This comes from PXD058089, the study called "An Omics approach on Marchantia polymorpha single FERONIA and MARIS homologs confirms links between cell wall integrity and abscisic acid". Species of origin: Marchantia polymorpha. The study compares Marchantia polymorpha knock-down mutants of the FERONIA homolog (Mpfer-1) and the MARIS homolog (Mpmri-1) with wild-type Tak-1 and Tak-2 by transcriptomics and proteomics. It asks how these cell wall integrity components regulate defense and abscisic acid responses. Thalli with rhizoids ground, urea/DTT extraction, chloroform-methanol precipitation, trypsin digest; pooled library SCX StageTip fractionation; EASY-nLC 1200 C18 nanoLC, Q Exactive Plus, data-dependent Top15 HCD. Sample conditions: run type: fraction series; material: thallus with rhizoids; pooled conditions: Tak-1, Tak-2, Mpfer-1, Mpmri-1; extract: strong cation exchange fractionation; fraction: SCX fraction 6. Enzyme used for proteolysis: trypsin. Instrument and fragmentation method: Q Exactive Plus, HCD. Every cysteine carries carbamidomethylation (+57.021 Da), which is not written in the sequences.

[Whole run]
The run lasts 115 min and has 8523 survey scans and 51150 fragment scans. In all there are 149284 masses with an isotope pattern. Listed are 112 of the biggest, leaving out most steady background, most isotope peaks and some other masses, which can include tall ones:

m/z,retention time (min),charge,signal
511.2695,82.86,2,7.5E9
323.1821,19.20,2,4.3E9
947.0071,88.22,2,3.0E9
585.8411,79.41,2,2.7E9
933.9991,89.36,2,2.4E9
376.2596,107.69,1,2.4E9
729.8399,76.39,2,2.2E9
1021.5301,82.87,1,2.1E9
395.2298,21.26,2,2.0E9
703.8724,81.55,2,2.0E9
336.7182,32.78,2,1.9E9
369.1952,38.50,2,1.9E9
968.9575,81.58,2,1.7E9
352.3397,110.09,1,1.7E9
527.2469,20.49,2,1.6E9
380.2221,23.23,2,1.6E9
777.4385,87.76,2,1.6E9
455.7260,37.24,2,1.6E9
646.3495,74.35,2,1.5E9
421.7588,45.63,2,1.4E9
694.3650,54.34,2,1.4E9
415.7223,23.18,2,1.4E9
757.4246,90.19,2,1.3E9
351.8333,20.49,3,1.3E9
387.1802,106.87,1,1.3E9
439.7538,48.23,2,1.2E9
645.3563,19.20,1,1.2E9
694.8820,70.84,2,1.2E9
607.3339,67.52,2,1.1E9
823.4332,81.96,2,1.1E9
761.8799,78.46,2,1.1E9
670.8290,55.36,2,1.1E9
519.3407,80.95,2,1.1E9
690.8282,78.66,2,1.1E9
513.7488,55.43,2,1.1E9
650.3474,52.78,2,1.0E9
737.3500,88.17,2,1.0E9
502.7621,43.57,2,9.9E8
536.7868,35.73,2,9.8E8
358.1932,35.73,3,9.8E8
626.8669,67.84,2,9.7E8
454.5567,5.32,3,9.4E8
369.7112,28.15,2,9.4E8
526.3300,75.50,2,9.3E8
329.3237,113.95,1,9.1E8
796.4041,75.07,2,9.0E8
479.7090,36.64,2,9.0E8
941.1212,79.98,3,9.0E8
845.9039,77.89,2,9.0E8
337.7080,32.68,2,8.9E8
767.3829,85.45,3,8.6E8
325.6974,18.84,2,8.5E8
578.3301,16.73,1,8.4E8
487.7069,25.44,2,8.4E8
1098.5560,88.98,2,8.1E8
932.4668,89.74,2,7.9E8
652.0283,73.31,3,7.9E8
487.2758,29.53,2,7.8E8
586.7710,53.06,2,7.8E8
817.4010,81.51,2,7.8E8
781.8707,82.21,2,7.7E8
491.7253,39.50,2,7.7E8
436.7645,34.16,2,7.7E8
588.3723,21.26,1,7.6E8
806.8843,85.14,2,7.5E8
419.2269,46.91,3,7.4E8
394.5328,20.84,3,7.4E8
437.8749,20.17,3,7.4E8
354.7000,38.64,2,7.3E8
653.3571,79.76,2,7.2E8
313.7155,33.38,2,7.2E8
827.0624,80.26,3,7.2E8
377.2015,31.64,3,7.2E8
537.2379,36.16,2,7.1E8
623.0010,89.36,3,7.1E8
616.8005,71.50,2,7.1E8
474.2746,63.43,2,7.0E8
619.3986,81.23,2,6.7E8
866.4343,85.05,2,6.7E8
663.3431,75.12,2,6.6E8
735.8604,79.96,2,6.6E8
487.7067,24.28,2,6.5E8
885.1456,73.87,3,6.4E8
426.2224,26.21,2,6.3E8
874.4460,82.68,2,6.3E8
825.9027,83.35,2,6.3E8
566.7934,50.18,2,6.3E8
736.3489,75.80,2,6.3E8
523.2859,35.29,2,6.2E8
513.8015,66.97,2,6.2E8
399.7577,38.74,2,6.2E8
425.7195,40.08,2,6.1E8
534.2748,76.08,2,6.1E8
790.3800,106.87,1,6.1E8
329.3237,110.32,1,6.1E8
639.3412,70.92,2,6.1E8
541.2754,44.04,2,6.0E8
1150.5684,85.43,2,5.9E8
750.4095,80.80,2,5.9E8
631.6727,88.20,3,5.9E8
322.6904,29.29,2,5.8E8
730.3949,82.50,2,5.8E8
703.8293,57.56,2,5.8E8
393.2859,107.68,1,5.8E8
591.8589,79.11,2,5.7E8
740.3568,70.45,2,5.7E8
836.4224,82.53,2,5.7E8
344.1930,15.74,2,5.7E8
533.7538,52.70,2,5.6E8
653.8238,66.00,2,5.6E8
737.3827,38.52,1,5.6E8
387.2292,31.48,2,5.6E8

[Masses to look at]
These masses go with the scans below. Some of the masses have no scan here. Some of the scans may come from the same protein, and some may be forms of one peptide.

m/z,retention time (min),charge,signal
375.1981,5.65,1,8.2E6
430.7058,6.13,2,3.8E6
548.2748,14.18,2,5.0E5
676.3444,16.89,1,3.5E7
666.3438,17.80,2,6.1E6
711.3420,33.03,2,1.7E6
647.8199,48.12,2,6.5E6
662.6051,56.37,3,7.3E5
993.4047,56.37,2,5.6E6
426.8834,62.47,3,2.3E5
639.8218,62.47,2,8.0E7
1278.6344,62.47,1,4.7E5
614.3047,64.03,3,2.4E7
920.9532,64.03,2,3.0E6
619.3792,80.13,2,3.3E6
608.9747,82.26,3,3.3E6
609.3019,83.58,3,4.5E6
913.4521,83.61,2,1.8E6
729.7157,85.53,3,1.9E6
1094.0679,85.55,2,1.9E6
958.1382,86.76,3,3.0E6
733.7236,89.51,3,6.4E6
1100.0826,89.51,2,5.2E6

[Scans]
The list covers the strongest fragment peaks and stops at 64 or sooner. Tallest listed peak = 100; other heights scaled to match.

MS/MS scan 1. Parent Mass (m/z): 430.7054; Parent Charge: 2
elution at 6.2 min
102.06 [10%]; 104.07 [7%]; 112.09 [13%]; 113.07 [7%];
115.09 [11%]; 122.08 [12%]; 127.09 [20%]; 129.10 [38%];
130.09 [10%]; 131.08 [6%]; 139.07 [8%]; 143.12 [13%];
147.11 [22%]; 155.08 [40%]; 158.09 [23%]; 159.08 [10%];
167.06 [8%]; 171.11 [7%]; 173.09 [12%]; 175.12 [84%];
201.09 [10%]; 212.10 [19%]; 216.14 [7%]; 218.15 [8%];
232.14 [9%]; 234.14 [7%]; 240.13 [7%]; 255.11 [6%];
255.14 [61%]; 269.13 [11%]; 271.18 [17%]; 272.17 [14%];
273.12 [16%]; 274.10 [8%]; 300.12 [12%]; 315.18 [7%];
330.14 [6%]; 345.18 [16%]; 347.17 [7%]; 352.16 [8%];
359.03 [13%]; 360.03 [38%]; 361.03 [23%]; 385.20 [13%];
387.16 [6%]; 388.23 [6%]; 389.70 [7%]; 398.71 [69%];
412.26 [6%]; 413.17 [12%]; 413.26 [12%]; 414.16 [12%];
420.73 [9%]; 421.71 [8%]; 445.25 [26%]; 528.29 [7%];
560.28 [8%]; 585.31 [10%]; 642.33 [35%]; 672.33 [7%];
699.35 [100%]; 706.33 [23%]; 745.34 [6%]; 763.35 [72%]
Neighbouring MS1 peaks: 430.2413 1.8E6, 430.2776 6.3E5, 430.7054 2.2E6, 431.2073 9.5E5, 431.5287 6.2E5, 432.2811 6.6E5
Assignment: PGGGM[Oxidation]GGVGR
Certainty: confident, 99%
Peak annotations: 175.12 y1 | 232.14 y2 | 388.23 y4 | 445.25 y5 | 706.33 y8 | 763.35 y9 | 155.08 b2 | 212.10 b3 | 269.13 b4 | 158.09 y1-NH3 | 528.29 y6-CH4SO | 585.31 y7-CH4SO | 642.33 y8-CH4SO | 699.35 y9-CH4SO | 352.16 b5-CH4SO | 127.09 a2 | 398.71 precursor-CH4SO++ | 112.09 Imm-R-NH3

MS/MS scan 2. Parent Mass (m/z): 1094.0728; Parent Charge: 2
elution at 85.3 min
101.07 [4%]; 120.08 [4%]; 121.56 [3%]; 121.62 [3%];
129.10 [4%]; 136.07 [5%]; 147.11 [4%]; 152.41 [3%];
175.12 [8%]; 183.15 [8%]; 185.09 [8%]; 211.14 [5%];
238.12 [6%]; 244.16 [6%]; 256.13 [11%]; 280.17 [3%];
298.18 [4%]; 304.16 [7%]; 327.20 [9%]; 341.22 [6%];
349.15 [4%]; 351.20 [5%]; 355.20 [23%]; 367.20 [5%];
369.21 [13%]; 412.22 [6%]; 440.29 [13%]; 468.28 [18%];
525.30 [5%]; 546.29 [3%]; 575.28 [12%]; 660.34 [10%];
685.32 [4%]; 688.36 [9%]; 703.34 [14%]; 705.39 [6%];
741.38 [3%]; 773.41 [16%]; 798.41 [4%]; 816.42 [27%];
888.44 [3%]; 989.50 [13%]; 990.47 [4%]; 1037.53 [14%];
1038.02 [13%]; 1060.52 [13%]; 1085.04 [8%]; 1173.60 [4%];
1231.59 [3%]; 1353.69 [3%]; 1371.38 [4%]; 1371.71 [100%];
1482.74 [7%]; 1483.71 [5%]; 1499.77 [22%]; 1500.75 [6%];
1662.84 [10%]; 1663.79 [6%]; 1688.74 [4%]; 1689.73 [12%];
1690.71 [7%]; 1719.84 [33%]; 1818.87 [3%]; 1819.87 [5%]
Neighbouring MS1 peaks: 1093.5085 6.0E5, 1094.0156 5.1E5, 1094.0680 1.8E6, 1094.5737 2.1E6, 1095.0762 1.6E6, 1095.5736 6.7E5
Assignment: IPSAVGYQPTLATDLGGLQ[Deamidated]ER
Certainty: probable, 95%
Peak annotations: 175.12 y1 | 304.16 y2 | 546.29 y4 | 773.41 y7 | 888.44 y8 | 989.50 y9 | 1060.52 y10 | 1173.60 y11 | 1371.71 y13 | 1499.77 y14 | 1662.84 y15 | 1719.84 y16 | 1037.53 y20++ | 211.14 b2 | 298.18 b3 | 369.21 b4 | 468.28 b5 | 525.30 b6 | 688.36 b7 | 816.42 b8 | 1353.69 y13-H2O | 1482.74 y14-NH3 | 741.38 y14-H2O++ | 280.17 b3-H2O | 351.20 b4-H2O | 798.41 b8-H2O | 183.15 a2 | 341.22 a4 | 440.29 a5 | 185.09 int(PS) | 238.12 int(PSA-H2O) | 256.13 int(PSA) | 349.15 int(GYQ) | 355.20 int(PSAV) | 412.22 int(PSAVG) | 575.28 int(PSAVGY) | 101.07 Imm-Q | 136.07 Imm-Y

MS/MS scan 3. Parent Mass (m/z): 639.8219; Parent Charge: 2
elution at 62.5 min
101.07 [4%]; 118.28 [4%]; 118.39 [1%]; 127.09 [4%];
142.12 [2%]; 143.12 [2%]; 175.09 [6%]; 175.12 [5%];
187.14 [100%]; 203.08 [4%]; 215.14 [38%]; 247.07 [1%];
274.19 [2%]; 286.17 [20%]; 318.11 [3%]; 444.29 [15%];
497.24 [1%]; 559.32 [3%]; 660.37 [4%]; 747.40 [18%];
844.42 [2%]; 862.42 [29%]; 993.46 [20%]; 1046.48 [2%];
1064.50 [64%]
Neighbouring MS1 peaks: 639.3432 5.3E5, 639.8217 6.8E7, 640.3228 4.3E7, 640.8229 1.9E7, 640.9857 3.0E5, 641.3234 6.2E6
Assignment: TIAMDSTDGLVR
Certainty: confident, 99%
Peak annotations: 175.12 y1 | 274.19 y2 | 444.29 y4 | 559.32 y5 | 660.37 y6 | 747.40 y7 | 862.42 y8 | 993.46 y9 | 497.24 y9++ | 1064.50 y10 | 215.14 b2 | 286.17 b3 | 844.42 y8-H2O | 1046.48 y10-H2O | 187.14 a2 | 175.09 int(AM-CO) | 203.08 int(AM) | 247.07 int(MD) | 318.11 int(AMD)

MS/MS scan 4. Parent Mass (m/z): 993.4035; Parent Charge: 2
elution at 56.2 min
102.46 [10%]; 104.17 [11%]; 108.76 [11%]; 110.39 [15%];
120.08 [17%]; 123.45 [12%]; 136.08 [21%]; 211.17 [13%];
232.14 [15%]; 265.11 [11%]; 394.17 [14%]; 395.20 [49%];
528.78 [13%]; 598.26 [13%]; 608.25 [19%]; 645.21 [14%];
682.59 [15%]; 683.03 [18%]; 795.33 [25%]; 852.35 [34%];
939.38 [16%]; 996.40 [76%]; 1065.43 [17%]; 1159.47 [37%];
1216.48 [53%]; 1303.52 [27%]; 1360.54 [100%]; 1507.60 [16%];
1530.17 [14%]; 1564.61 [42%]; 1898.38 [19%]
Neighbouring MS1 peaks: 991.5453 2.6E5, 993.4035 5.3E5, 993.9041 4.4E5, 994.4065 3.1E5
Assignment: GGGSYGFGSGYGSGGGGGGDYGR
Certainty: confident, 99%
Peak annotations: 232.14 y2 | 395.20 y3 | 795.33 y9 | 852.35 y10 | 939.38 y11 | 996.40 y12 | 1159.47 y13 | 1216.48 y14 | 1303.52 y15 | 1360.54 y16 | 1507.60 y17 | 1564.61 y18 | 608.25 b7-H2O | 120.08 Imm-F | 136.08 Imm-Y

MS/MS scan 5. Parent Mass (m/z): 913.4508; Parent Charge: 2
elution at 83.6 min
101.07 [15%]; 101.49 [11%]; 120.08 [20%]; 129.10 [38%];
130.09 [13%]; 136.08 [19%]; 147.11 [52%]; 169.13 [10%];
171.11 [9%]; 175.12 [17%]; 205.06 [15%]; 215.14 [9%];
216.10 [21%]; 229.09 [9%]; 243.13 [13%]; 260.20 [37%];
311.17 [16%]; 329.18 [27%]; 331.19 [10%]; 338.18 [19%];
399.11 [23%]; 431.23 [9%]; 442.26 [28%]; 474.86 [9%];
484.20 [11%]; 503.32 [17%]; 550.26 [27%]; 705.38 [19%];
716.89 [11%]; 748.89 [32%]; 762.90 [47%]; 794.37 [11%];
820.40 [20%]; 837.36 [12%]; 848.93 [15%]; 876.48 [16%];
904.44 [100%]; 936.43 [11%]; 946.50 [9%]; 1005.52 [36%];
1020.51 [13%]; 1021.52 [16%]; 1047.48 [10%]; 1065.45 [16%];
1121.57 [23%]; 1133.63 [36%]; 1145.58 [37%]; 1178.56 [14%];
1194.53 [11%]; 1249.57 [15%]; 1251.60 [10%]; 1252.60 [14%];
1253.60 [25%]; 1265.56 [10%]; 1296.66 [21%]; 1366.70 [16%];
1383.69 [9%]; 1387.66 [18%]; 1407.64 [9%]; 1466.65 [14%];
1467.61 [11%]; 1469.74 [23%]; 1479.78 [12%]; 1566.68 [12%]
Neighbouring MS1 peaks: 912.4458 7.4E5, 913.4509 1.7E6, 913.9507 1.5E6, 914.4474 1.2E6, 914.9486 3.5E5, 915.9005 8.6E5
Assignment: EGN[Deamidated]DLYKEMIESGVIK
Certainty: confident, 99%
Peak annotations: 147.11 y1 | 260.20 y2 | 503.32 y5 | 876.48 y8 | 1005.52 y9 | 1133.63 y10 | 1296.66 y11 | 705.38 y12++ | 762.90 y13++ | 820.40 y14++ | 848.93 y15++ | 1194.53 b10 | 1467.61 b13 | 1566.68 b14 | 129.10 y1-H2O | 130.09 y1-NH3 | 399.11 b4-H2O | 904.44 precursor-H2O++ | 215.14 int(IE-CO) | 243.13 int(IE) | 136.08 Imm-Y

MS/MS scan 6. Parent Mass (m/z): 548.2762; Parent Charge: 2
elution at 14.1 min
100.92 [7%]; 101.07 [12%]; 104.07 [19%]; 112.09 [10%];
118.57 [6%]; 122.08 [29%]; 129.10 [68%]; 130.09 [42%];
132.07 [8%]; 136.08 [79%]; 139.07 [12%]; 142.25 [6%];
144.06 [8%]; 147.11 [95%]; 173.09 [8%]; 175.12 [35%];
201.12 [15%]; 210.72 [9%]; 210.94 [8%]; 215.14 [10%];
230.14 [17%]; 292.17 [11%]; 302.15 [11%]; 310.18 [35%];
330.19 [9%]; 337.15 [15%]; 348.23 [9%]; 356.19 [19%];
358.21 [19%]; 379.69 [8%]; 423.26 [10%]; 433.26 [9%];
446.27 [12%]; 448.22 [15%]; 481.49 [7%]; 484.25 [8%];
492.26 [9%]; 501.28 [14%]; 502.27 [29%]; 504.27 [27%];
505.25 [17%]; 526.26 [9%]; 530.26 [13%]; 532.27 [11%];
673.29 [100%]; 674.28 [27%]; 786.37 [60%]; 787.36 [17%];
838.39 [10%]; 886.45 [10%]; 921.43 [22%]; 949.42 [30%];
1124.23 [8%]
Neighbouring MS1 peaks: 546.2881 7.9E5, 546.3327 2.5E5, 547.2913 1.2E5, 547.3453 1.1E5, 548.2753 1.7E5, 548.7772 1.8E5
Assignment: TREGNDLYK
Certainty: probable, 95%
Peak annotations: 147.11 y1 | 310.18 y2 | 423.26 y3 | 838.39 y7 | 673.29 b6 | 337.15 b6++ | 786.37 b7 | 129.10 y1-H2O | 130.09 y1-NH3 | 292.17 y2-H2O | 112.09 Imm-R-NH3 | 136.08 Imm-Y

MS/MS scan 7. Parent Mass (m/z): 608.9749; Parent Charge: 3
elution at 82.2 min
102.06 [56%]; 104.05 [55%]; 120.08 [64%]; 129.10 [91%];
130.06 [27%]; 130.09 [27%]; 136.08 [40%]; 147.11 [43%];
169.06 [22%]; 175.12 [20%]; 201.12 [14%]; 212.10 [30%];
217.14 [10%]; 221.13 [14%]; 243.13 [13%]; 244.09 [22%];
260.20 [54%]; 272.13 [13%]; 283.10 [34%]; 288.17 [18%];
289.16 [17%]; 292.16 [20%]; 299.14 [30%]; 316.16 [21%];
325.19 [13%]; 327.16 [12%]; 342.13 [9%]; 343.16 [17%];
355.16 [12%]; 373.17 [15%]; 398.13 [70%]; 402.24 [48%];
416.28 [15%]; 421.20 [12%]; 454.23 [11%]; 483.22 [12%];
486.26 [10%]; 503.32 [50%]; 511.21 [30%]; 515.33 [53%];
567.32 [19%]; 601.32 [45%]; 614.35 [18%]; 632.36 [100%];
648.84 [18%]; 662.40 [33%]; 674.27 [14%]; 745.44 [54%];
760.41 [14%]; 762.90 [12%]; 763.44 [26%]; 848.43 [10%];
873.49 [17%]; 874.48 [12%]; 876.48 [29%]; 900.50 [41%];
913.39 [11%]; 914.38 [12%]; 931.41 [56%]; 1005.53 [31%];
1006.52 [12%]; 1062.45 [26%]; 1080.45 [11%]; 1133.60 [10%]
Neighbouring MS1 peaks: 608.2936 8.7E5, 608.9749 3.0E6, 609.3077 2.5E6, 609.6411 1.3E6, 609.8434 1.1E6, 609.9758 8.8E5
Compared with scan 5, the neutral mass is about 0.98 Da lighter. Shared peaks include that scan's y1, y2, y5, y8, y9 and y13++. Shifted by that mass, divided by the ion's charge: that scan's y15++ to 848.43.
Assignment: EGNDLYKEMIESGVIK
Certainty: confident, 99%
Peak annotations: 147.11 y1 | 260.20 y2 | 416.28 y4 | 503.32 y5 | 632.36 y6 | 745.44 y7 | 876.48 y8 | 1005.53 y9 | 567.32 y10++ | 648.84 y11++ | 762.90 y13++ | 848.43 y15++ | 1080.45 b9 | 129.10 y1-H2O | 130.09 y1-NH3 | 614.35 y6-H2O | 169.06 b2-H2O | 283.10 b3-H2O | 398.13 b4-H2O | 511.21 b5-H2O | 674.27 b6-H2O | 931.41 b8-H2O | 1062.45 b9-H2O | 102.06 a1 | 243.13 int(IE) | 292.16 int(YK) | 343.16 int(NDL) | 373.17 int(ESGV) | 421.20 int(YKE) | 104.05 Imm-M | 136.08 Imm-Y

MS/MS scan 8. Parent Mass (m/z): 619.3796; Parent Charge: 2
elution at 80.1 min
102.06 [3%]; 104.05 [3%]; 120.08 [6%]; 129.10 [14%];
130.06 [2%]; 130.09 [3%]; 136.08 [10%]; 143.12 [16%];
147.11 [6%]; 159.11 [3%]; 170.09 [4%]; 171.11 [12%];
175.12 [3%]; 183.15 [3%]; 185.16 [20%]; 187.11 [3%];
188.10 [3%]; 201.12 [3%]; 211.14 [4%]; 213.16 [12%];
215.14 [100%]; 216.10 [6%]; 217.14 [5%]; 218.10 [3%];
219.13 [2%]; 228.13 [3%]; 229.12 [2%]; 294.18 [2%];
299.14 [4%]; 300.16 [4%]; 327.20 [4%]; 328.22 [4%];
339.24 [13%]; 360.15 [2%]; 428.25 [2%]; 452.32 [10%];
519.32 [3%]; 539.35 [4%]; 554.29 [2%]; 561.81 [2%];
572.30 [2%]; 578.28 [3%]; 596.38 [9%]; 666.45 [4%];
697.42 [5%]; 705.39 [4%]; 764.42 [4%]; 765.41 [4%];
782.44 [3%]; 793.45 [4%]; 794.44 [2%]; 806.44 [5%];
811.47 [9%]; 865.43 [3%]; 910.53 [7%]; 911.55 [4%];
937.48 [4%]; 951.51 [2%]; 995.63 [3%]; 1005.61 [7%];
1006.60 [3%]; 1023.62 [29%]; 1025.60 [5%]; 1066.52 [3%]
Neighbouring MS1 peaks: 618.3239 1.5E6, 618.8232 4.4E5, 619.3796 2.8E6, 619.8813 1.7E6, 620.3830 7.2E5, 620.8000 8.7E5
Assignment: VLNTGSPIKIPV
Certainty: confident, 99%
Peak annotations: 215.14 y2 | 328.22 y3 | 666.45 y6 | 911.55 y9 | 1025.60 y10 | 213.16 b2 | 327.20 b3 | 428.25 b4 | 572.30 b6 | 782.44 b8 | 910.53 b9 | 1023.62 b10 | 554.29 b6-H2O | 764.42 b8-H2O | 765.41 b8-NH3 | 1005.61 b10-H2O | 1006.60 b10-NH3 | 185.16 a2 | 183.15 int(PI-CO) | 188.10 int(NT-CO) | 211.14 int(PI) | 216.10 int(NT) | 228.13 int(LN) | 339.24 int(PIK) | 360.15 int(NTGS) | 452.32 int(PIKI)

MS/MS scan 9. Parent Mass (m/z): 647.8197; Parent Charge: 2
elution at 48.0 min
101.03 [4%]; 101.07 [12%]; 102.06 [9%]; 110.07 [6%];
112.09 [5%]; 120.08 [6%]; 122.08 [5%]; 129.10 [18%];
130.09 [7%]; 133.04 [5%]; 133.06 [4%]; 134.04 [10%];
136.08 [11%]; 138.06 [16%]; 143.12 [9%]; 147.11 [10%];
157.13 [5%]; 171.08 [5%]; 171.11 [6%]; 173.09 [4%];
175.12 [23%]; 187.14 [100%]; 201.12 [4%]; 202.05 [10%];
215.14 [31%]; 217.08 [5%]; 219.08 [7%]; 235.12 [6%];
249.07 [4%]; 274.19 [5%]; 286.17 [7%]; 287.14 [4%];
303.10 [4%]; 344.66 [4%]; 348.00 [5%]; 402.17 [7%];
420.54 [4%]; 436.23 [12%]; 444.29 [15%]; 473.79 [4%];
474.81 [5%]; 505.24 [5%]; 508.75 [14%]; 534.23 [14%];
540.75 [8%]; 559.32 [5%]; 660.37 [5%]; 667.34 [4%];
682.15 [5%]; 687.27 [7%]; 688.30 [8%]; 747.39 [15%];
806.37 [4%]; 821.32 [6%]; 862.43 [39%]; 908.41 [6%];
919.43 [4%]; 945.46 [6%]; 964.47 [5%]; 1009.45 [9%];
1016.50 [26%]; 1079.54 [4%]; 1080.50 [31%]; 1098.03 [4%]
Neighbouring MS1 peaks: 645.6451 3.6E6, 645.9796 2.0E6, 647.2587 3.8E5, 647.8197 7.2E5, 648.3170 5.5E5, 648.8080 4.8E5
Against scan 3, the neutral mass is about 16.00 Da heavier. Shared peaks include scan 3's b3, y1, y2, y4, y5, y6, y7 and y8. Moved by the same mass, divided by the ion's charge: scan 3's y9 to 1009.45, y9++ to 505.24, y10 to 1080.50.
Assignment: TIAM[Oxidation]DSTDGLVR
Certainty: confident, 99%
Peak annotations: 175.12 y1 | 274.19 y2 | 444.29 y4 | 559.32 y5 | 660.37 y6 | 747.39 y7 | 862.43 y8 | 1009.45 y9 | 505.24 y9++ | 1080.50 y10 | 540.75 y10++ | 215.14 b2 | 286.17 b3 | 945.46 y9-CH4SO | 1016.50 y10-CH4SO | 508.75 y10-CH4SO++ | 187.14 a2 | 143.12 int(GL-CO) | 171.11 int(GL) | 217.08 int(TD) | 219.08 int(AM[Oxidation]) | 112.09 Imm-R-NH3

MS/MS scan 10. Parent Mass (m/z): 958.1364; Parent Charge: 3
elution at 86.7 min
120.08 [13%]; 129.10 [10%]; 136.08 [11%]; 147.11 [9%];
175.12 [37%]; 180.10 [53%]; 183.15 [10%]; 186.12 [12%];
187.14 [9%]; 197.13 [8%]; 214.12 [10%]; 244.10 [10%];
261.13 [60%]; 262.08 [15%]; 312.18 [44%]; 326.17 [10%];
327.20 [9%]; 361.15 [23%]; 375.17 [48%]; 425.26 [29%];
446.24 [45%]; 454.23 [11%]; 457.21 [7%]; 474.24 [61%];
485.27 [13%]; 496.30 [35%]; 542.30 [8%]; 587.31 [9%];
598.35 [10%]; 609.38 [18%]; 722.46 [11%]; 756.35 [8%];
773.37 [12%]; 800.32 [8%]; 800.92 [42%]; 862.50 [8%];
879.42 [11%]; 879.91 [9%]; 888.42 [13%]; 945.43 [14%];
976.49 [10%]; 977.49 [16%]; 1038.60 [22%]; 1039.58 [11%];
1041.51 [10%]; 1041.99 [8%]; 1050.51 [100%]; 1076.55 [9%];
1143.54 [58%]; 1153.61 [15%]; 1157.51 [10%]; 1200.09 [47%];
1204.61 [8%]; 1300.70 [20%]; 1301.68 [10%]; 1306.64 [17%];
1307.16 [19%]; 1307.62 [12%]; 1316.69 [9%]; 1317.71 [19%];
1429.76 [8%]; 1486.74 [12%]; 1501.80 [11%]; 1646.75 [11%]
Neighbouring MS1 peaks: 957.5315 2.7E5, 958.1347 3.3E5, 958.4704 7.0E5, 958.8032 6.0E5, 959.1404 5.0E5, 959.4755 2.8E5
Assignment: IM[Oxidation]NVIGEPIDQCGEFDTSQLLAIHR
Certainty: confident, 99%
Peak annotations: 175.12 y1 | 312.18 y2 | 425.26 y3 | 496.30 y4 | 609.38 y5 | 722.46 y6 | 1038.60 y9 | 1153.61 y10 | 1300.70 y11 | 1486.74 y13 | 945.43 y16++ | 1050.51 y18++ | 1143.54 y20++ | 1200.09 y21++ | 1306.64 y23++ | 261.13 b2 | 375.17 b3 | 474.24 b4 | 587.31 b5 | 773.37 b7 | 879.42 y15-NH3++ | 1041.51 y18-H2O++ | 1041.99 y18-NH3++ | 197.13 b2-CH4SO | 457.21 b4-NH3 | 756.35 b7-NH3 | 446.24 a4 | 186.12 int(NV-CO) | 214.12 int(NV) | 262.08 int(M[Oxidation]N) | 326.17 int(PID) | 327.20 int(NVI) | 361.15 int(M[Oxidation]NV) | 454.23 int(PIDQ) | 120.08 Imm-F

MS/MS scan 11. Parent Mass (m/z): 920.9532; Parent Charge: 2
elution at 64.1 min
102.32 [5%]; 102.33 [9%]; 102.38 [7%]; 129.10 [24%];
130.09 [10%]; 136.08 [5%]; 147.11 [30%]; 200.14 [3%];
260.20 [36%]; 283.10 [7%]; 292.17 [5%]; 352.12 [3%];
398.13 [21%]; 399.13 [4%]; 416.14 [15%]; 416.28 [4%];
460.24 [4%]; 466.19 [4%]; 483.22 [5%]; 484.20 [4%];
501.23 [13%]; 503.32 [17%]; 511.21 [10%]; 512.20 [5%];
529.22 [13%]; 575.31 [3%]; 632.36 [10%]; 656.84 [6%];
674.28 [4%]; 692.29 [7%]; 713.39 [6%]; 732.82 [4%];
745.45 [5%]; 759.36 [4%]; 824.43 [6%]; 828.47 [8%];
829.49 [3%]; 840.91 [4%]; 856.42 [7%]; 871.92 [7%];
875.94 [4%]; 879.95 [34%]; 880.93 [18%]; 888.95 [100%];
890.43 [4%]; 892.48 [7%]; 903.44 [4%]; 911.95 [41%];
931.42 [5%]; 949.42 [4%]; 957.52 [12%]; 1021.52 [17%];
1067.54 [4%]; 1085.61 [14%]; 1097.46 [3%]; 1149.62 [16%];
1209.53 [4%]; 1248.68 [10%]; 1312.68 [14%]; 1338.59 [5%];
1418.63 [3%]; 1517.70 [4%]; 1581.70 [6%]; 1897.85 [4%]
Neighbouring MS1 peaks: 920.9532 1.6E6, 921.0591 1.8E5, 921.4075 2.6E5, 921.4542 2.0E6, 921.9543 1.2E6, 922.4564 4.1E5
Against scan 7, this peptide measures about 15.99 Da heavier. Recurring here: that scan's y1, y2, y4, y5, y6 and y7. Moved by the same mass, divided by the ion's charge: scan 7's y8 to 892.48, y9 to 1021.52, y10++ to 575.31, y11++ to 656.84, y15++ to 856.42.
Assignment: EGNDLYKEM[Oxidation]IESGVIK
Certainty: confident, 99%
Peak annotations: 147.11 y1 | 260.20 y2 | 416.28 y4 | 503.32 y5 | 632.36 y6 | 745.45 y7 | 892.48 y8 | 1021.52 y9 | 1149.62 y10 | 575.31 y10++ | 1312.68 y11 | 656.84 y11++ | 713.39 y12++ | 856.42 y15++ | 416.14 b4 | 529.22 b5 | 692.29 b6 | 949.42 b8 | 1209.53 b10 | 1338.59 b11 | 1581.70 b14 | 129.10 y1-H2O | 130.09 y1-NH3 | 957.52 y9-CH4SO | 1085.61 y10-CH4SO | 1248.68 y11-CH4SO | 824.43 y15-CH4SO++ | 283.10 b3-H2O | 398.13 b4-H2O | 511.21 b5-H2O | 512.20 b5-NH3 | 674.28 b6-H2O | 931.42 b8-H2O | 1418.63 b13-CH4SO | 732.82 b13-H2O++ | 1517.70 b14-CH4SO | 501.23 a5 | 888.95 precursor-CH4SO++ | 911.95 precursor-H2O++ | 292.17 int(YK) | 136.08 Imm-Y

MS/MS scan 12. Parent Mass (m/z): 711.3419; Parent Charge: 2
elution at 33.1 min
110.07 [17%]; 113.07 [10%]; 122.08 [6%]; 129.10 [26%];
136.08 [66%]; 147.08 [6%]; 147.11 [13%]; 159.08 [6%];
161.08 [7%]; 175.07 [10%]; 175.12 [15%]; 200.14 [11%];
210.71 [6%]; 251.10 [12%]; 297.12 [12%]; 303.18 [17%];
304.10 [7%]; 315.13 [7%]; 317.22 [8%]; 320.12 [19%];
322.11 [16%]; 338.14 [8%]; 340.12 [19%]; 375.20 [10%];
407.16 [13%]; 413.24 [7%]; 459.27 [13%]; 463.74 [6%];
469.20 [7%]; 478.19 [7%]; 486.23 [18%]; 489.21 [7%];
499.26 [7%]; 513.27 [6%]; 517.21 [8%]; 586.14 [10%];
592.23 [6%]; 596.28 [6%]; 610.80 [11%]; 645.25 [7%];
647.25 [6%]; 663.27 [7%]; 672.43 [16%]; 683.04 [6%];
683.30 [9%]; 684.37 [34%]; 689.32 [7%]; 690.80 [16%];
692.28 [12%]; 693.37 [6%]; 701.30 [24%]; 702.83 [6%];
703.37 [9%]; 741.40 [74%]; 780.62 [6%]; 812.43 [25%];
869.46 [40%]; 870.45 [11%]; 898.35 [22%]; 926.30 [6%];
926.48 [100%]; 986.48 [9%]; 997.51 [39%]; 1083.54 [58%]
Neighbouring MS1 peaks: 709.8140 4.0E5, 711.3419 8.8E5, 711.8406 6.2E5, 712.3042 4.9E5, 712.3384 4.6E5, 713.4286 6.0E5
Assignment: SSYSAGGAGPGAGVGAR
Certainty: confident, 99%
Peak annotations: 175.12 y1 | 303.18 y3 | 459.27 y5 | 684.37 y8 | 741.40 y9 | 812.43 y10 | 869.46 y11 | 926.48 y12 | 463.74 y12++ | 997.51 y13 | 499.26 y13++ | 175.07 b2 | 338.14 b3 | 513.27 y6-NH3 | 320.12 b3-H2O | 407.16 b4-H2O | 478.19 b5-H2O | 592.23 b7-H2O | 663.27 b8-H2O | 147.08 a2 | 702.83 precursor-NH3++ | 159.08 int(SA) | 251.10 int(SY) | 136.08 Imm-Y

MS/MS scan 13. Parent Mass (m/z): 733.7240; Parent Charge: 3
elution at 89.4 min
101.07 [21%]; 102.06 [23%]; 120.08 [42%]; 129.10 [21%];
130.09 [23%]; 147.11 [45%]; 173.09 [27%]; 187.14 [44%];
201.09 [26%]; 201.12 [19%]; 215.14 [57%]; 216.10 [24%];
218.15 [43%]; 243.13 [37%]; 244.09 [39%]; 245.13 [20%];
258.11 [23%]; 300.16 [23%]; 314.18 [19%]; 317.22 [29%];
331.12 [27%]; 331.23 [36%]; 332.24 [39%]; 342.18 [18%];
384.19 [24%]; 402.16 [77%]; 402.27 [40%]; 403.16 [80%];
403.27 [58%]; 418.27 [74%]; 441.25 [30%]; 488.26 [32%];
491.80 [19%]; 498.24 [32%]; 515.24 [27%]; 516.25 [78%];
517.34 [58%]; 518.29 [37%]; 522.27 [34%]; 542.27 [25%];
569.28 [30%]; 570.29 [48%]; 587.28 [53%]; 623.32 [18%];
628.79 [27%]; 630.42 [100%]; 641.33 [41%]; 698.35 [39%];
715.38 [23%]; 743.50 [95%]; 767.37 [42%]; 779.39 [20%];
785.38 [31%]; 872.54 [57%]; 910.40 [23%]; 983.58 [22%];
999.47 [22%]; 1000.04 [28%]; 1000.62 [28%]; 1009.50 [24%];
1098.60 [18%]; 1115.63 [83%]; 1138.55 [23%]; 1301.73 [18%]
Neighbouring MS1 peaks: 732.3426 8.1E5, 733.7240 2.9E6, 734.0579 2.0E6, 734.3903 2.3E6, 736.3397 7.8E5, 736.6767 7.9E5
Assignment: EAPPFVEQSVDQEILVTGIK
Certainty: confident, 99%
Peak annotations: 147.11 y1 | 317.22 y3 | 418.27 y4 | 517.34 y5 | 630.42 y6 | 743.50 y7 | 872.54 y8 | 1115.63 y10 | 1301.73 y12 | 1000.04 y18++ | 201.09 b2 | 542.27 b5 | 641.33 b6 | 129.10 y1-H2O | 130.09 y1-NH3 | 201.12 y4-NH3++ | 983.58 y9-NH3 | 491.80 y9-H2O++ | 1098.60 y10-NH3 | 623.32 b6-H2O | 102.06 a1 | 173.09 a2 | 441.25 int(PPFV) | 570.29 int(PPFVE) | 698.35 int(PPFVEQ) | 101.07 Imm-Q | 120.08 Imm-F

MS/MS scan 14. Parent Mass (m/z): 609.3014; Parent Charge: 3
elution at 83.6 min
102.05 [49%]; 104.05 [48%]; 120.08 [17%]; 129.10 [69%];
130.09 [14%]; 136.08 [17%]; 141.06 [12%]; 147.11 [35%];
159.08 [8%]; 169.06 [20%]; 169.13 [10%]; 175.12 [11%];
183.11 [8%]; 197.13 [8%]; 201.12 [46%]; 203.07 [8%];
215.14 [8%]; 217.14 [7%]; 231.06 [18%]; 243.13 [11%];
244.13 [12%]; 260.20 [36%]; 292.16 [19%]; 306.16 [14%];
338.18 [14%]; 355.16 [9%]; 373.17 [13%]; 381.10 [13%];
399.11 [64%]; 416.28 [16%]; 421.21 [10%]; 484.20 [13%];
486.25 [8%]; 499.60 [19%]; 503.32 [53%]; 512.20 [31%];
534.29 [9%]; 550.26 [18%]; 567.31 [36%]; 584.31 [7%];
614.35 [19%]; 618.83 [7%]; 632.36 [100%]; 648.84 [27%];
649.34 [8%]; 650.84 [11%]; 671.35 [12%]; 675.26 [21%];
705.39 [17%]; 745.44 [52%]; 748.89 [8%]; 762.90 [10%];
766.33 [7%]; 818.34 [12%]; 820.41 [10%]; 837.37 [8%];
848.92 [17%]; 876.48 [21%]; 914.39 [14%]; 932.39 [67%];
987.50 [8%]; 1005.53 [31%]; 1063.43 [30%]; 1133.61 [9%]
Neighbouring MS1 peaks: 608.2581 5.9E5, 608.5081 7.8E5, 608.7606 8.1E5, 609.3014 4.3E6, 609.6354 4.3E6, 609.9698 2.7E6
Same neutral mass as scan 5, in a different charge state and at about the same time. The peaks in common include that scan's y5, y8, y9, y10, y12++, y13++, y14++ and y15++.
Assignment: EGN[Deamidated]DLYKEMIESGVIK
Certainty: confident, 99%
Peak annotations: 147.11 y1 | 260.20 y2 | 416.28 y4 | 503.32 y5 | 632.36 y6 | 745.44 y7 | 876.48 y8 | 1005.53 y9 | 1133.61 y10 | 567.31 y10++ | 648.84 y11++ | 705.39 y12++ | 762.90 y13++ | 820.41 y14++ | 848.92 y15++ | 129.10 y1-H2O | 130.09 y1-NH3 | 614.35 y6-H2O | 169.06 b2-H2O | 399.11 b4-H2O | 512.20 b5-H2O | 675.26 b6-H2O | 932.39 b8-H2O | 1063.43 b9-H2O | 102.05 a1 | 159.08 a2 | 203.07 int(N[Deamidated]D-CO) | 215.14 int(IE-CO) | 231.06 int(N[Deamidated]D) | 243.13 int(IE) | 244.13 int(SGV) | 292.16 int(YK) | 373.17 int(ESGV) | 421.21 int(YKE) | 534.29 int(LYKE) | 104.05 Imm-M | 136.08 Imm-Y

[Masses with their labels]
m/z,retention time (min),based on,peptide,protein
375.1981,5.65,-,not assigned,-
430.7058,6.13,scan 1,PGGGM[Oxidation]GGVGR,RanBP2-type domain-containing protein (A0A176VF23)
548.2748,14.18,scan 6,TREGNDLYK,ATP synthase subunit beta (A0A176WFE7)
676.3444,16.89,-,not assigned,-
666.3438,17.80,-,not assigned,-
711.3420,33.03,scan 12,SSYSAGGAGPGAGVGAR,RanBP2-type domain-containing protein (A0A176VF23)
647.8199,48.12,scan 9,TIAM[Oxidation]DSTDGLVR,ATP synthase subunit beta (A0A176WFE7)
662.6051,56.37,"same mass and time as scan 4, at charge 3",GGGSYGFGSGYGSGGGGGGDYGR,RanBP2-type domain-containing protein (A0A176VF23)
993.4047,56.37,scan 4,GGGSYGFGSGYGSGGGGGGDYGR,RanBP2-type domain-containing protein (A0A176VF23)
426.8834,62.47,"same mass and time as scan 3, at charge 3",TIAMDSTDGLVR,ATP synthase subunit beta (A0A176WFE7)
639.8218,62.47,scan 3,TIAMDSTDGLVR,ATP synthase subunit beta (A0A176WFE7)
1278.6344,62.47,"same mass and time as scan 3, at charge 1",TIAMDSTDGLVR,ATP synthase subunit beta (A0A176WFE7)
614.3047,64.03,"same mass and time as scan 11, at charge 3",EGNDLYKEM[Oxidation]IESGVIK,ATP synthase subunit beta (A0A176WFE7)
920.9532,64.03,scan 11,EGNDLYKEM[Oxidation]IESGVIK,ATP synthase subunit beta (A0A176WFE7)
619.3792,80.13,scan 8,VLNTGSPIKIPV,ATP synthase subunit beta (A0A176WFE7)
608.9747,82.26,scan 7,EGNDLYKEMIESGVIK,ATP synthase subunit beta (A0A176WFE7)
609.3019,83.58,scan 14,EGN[Deamidated]DLYKEMIESGVIK,ATP synthase subunit beta (A0A176WFE7)
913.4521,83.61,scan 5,EGN[Deamidated]DLYKEMIESGVIK,ATP synthase subunit beta (A0A176WFE7)
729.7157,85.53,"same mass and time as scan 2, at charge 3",IPSAVGYQPTLATDLGGLQ[Deamidated]ER,ATP synthase subunit beta (A0A176WFE7)
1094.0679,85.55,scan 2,IPSAVGYQPTLATDLGGLQ[Deamidated]ER,ATP synthase subunit beta (A0A176WFE7)
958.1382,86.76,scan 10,IM[Oxidation]NVIGEPIDQCGEFDTSQLLAIHR,ATP synthase subunit beta (A0A176WFE7)
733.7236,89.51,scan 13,EAPPFVEQSVDQEILVTGIK,ATP synthase subunit beta (A0A176WFE7)
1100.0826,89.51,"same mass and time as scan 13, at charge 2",EAPPFVEQSVDQEILVTGIK,ATP synthase subunit beta (A0A176WFE7)

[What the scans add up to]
- Scans 1, 4 and 12: 3 peptides of RanBP2-type domain-containing protein (AXG93_4794s1160, A0A176VF23). These scans cover residues 32-41, 55-77 and 152-168 of its 520 residues.
- Scans 2, 3, 5, 6, 7, 8, 9, 10, 11, 13 and 14: 7 peptides of ATP synthase subunit beta (AXG93_1502s1050, A0A176WFE7). These scans cover residues 139-150, 154-165, 173-217, 269-286 and 356-376 of its 562 residues.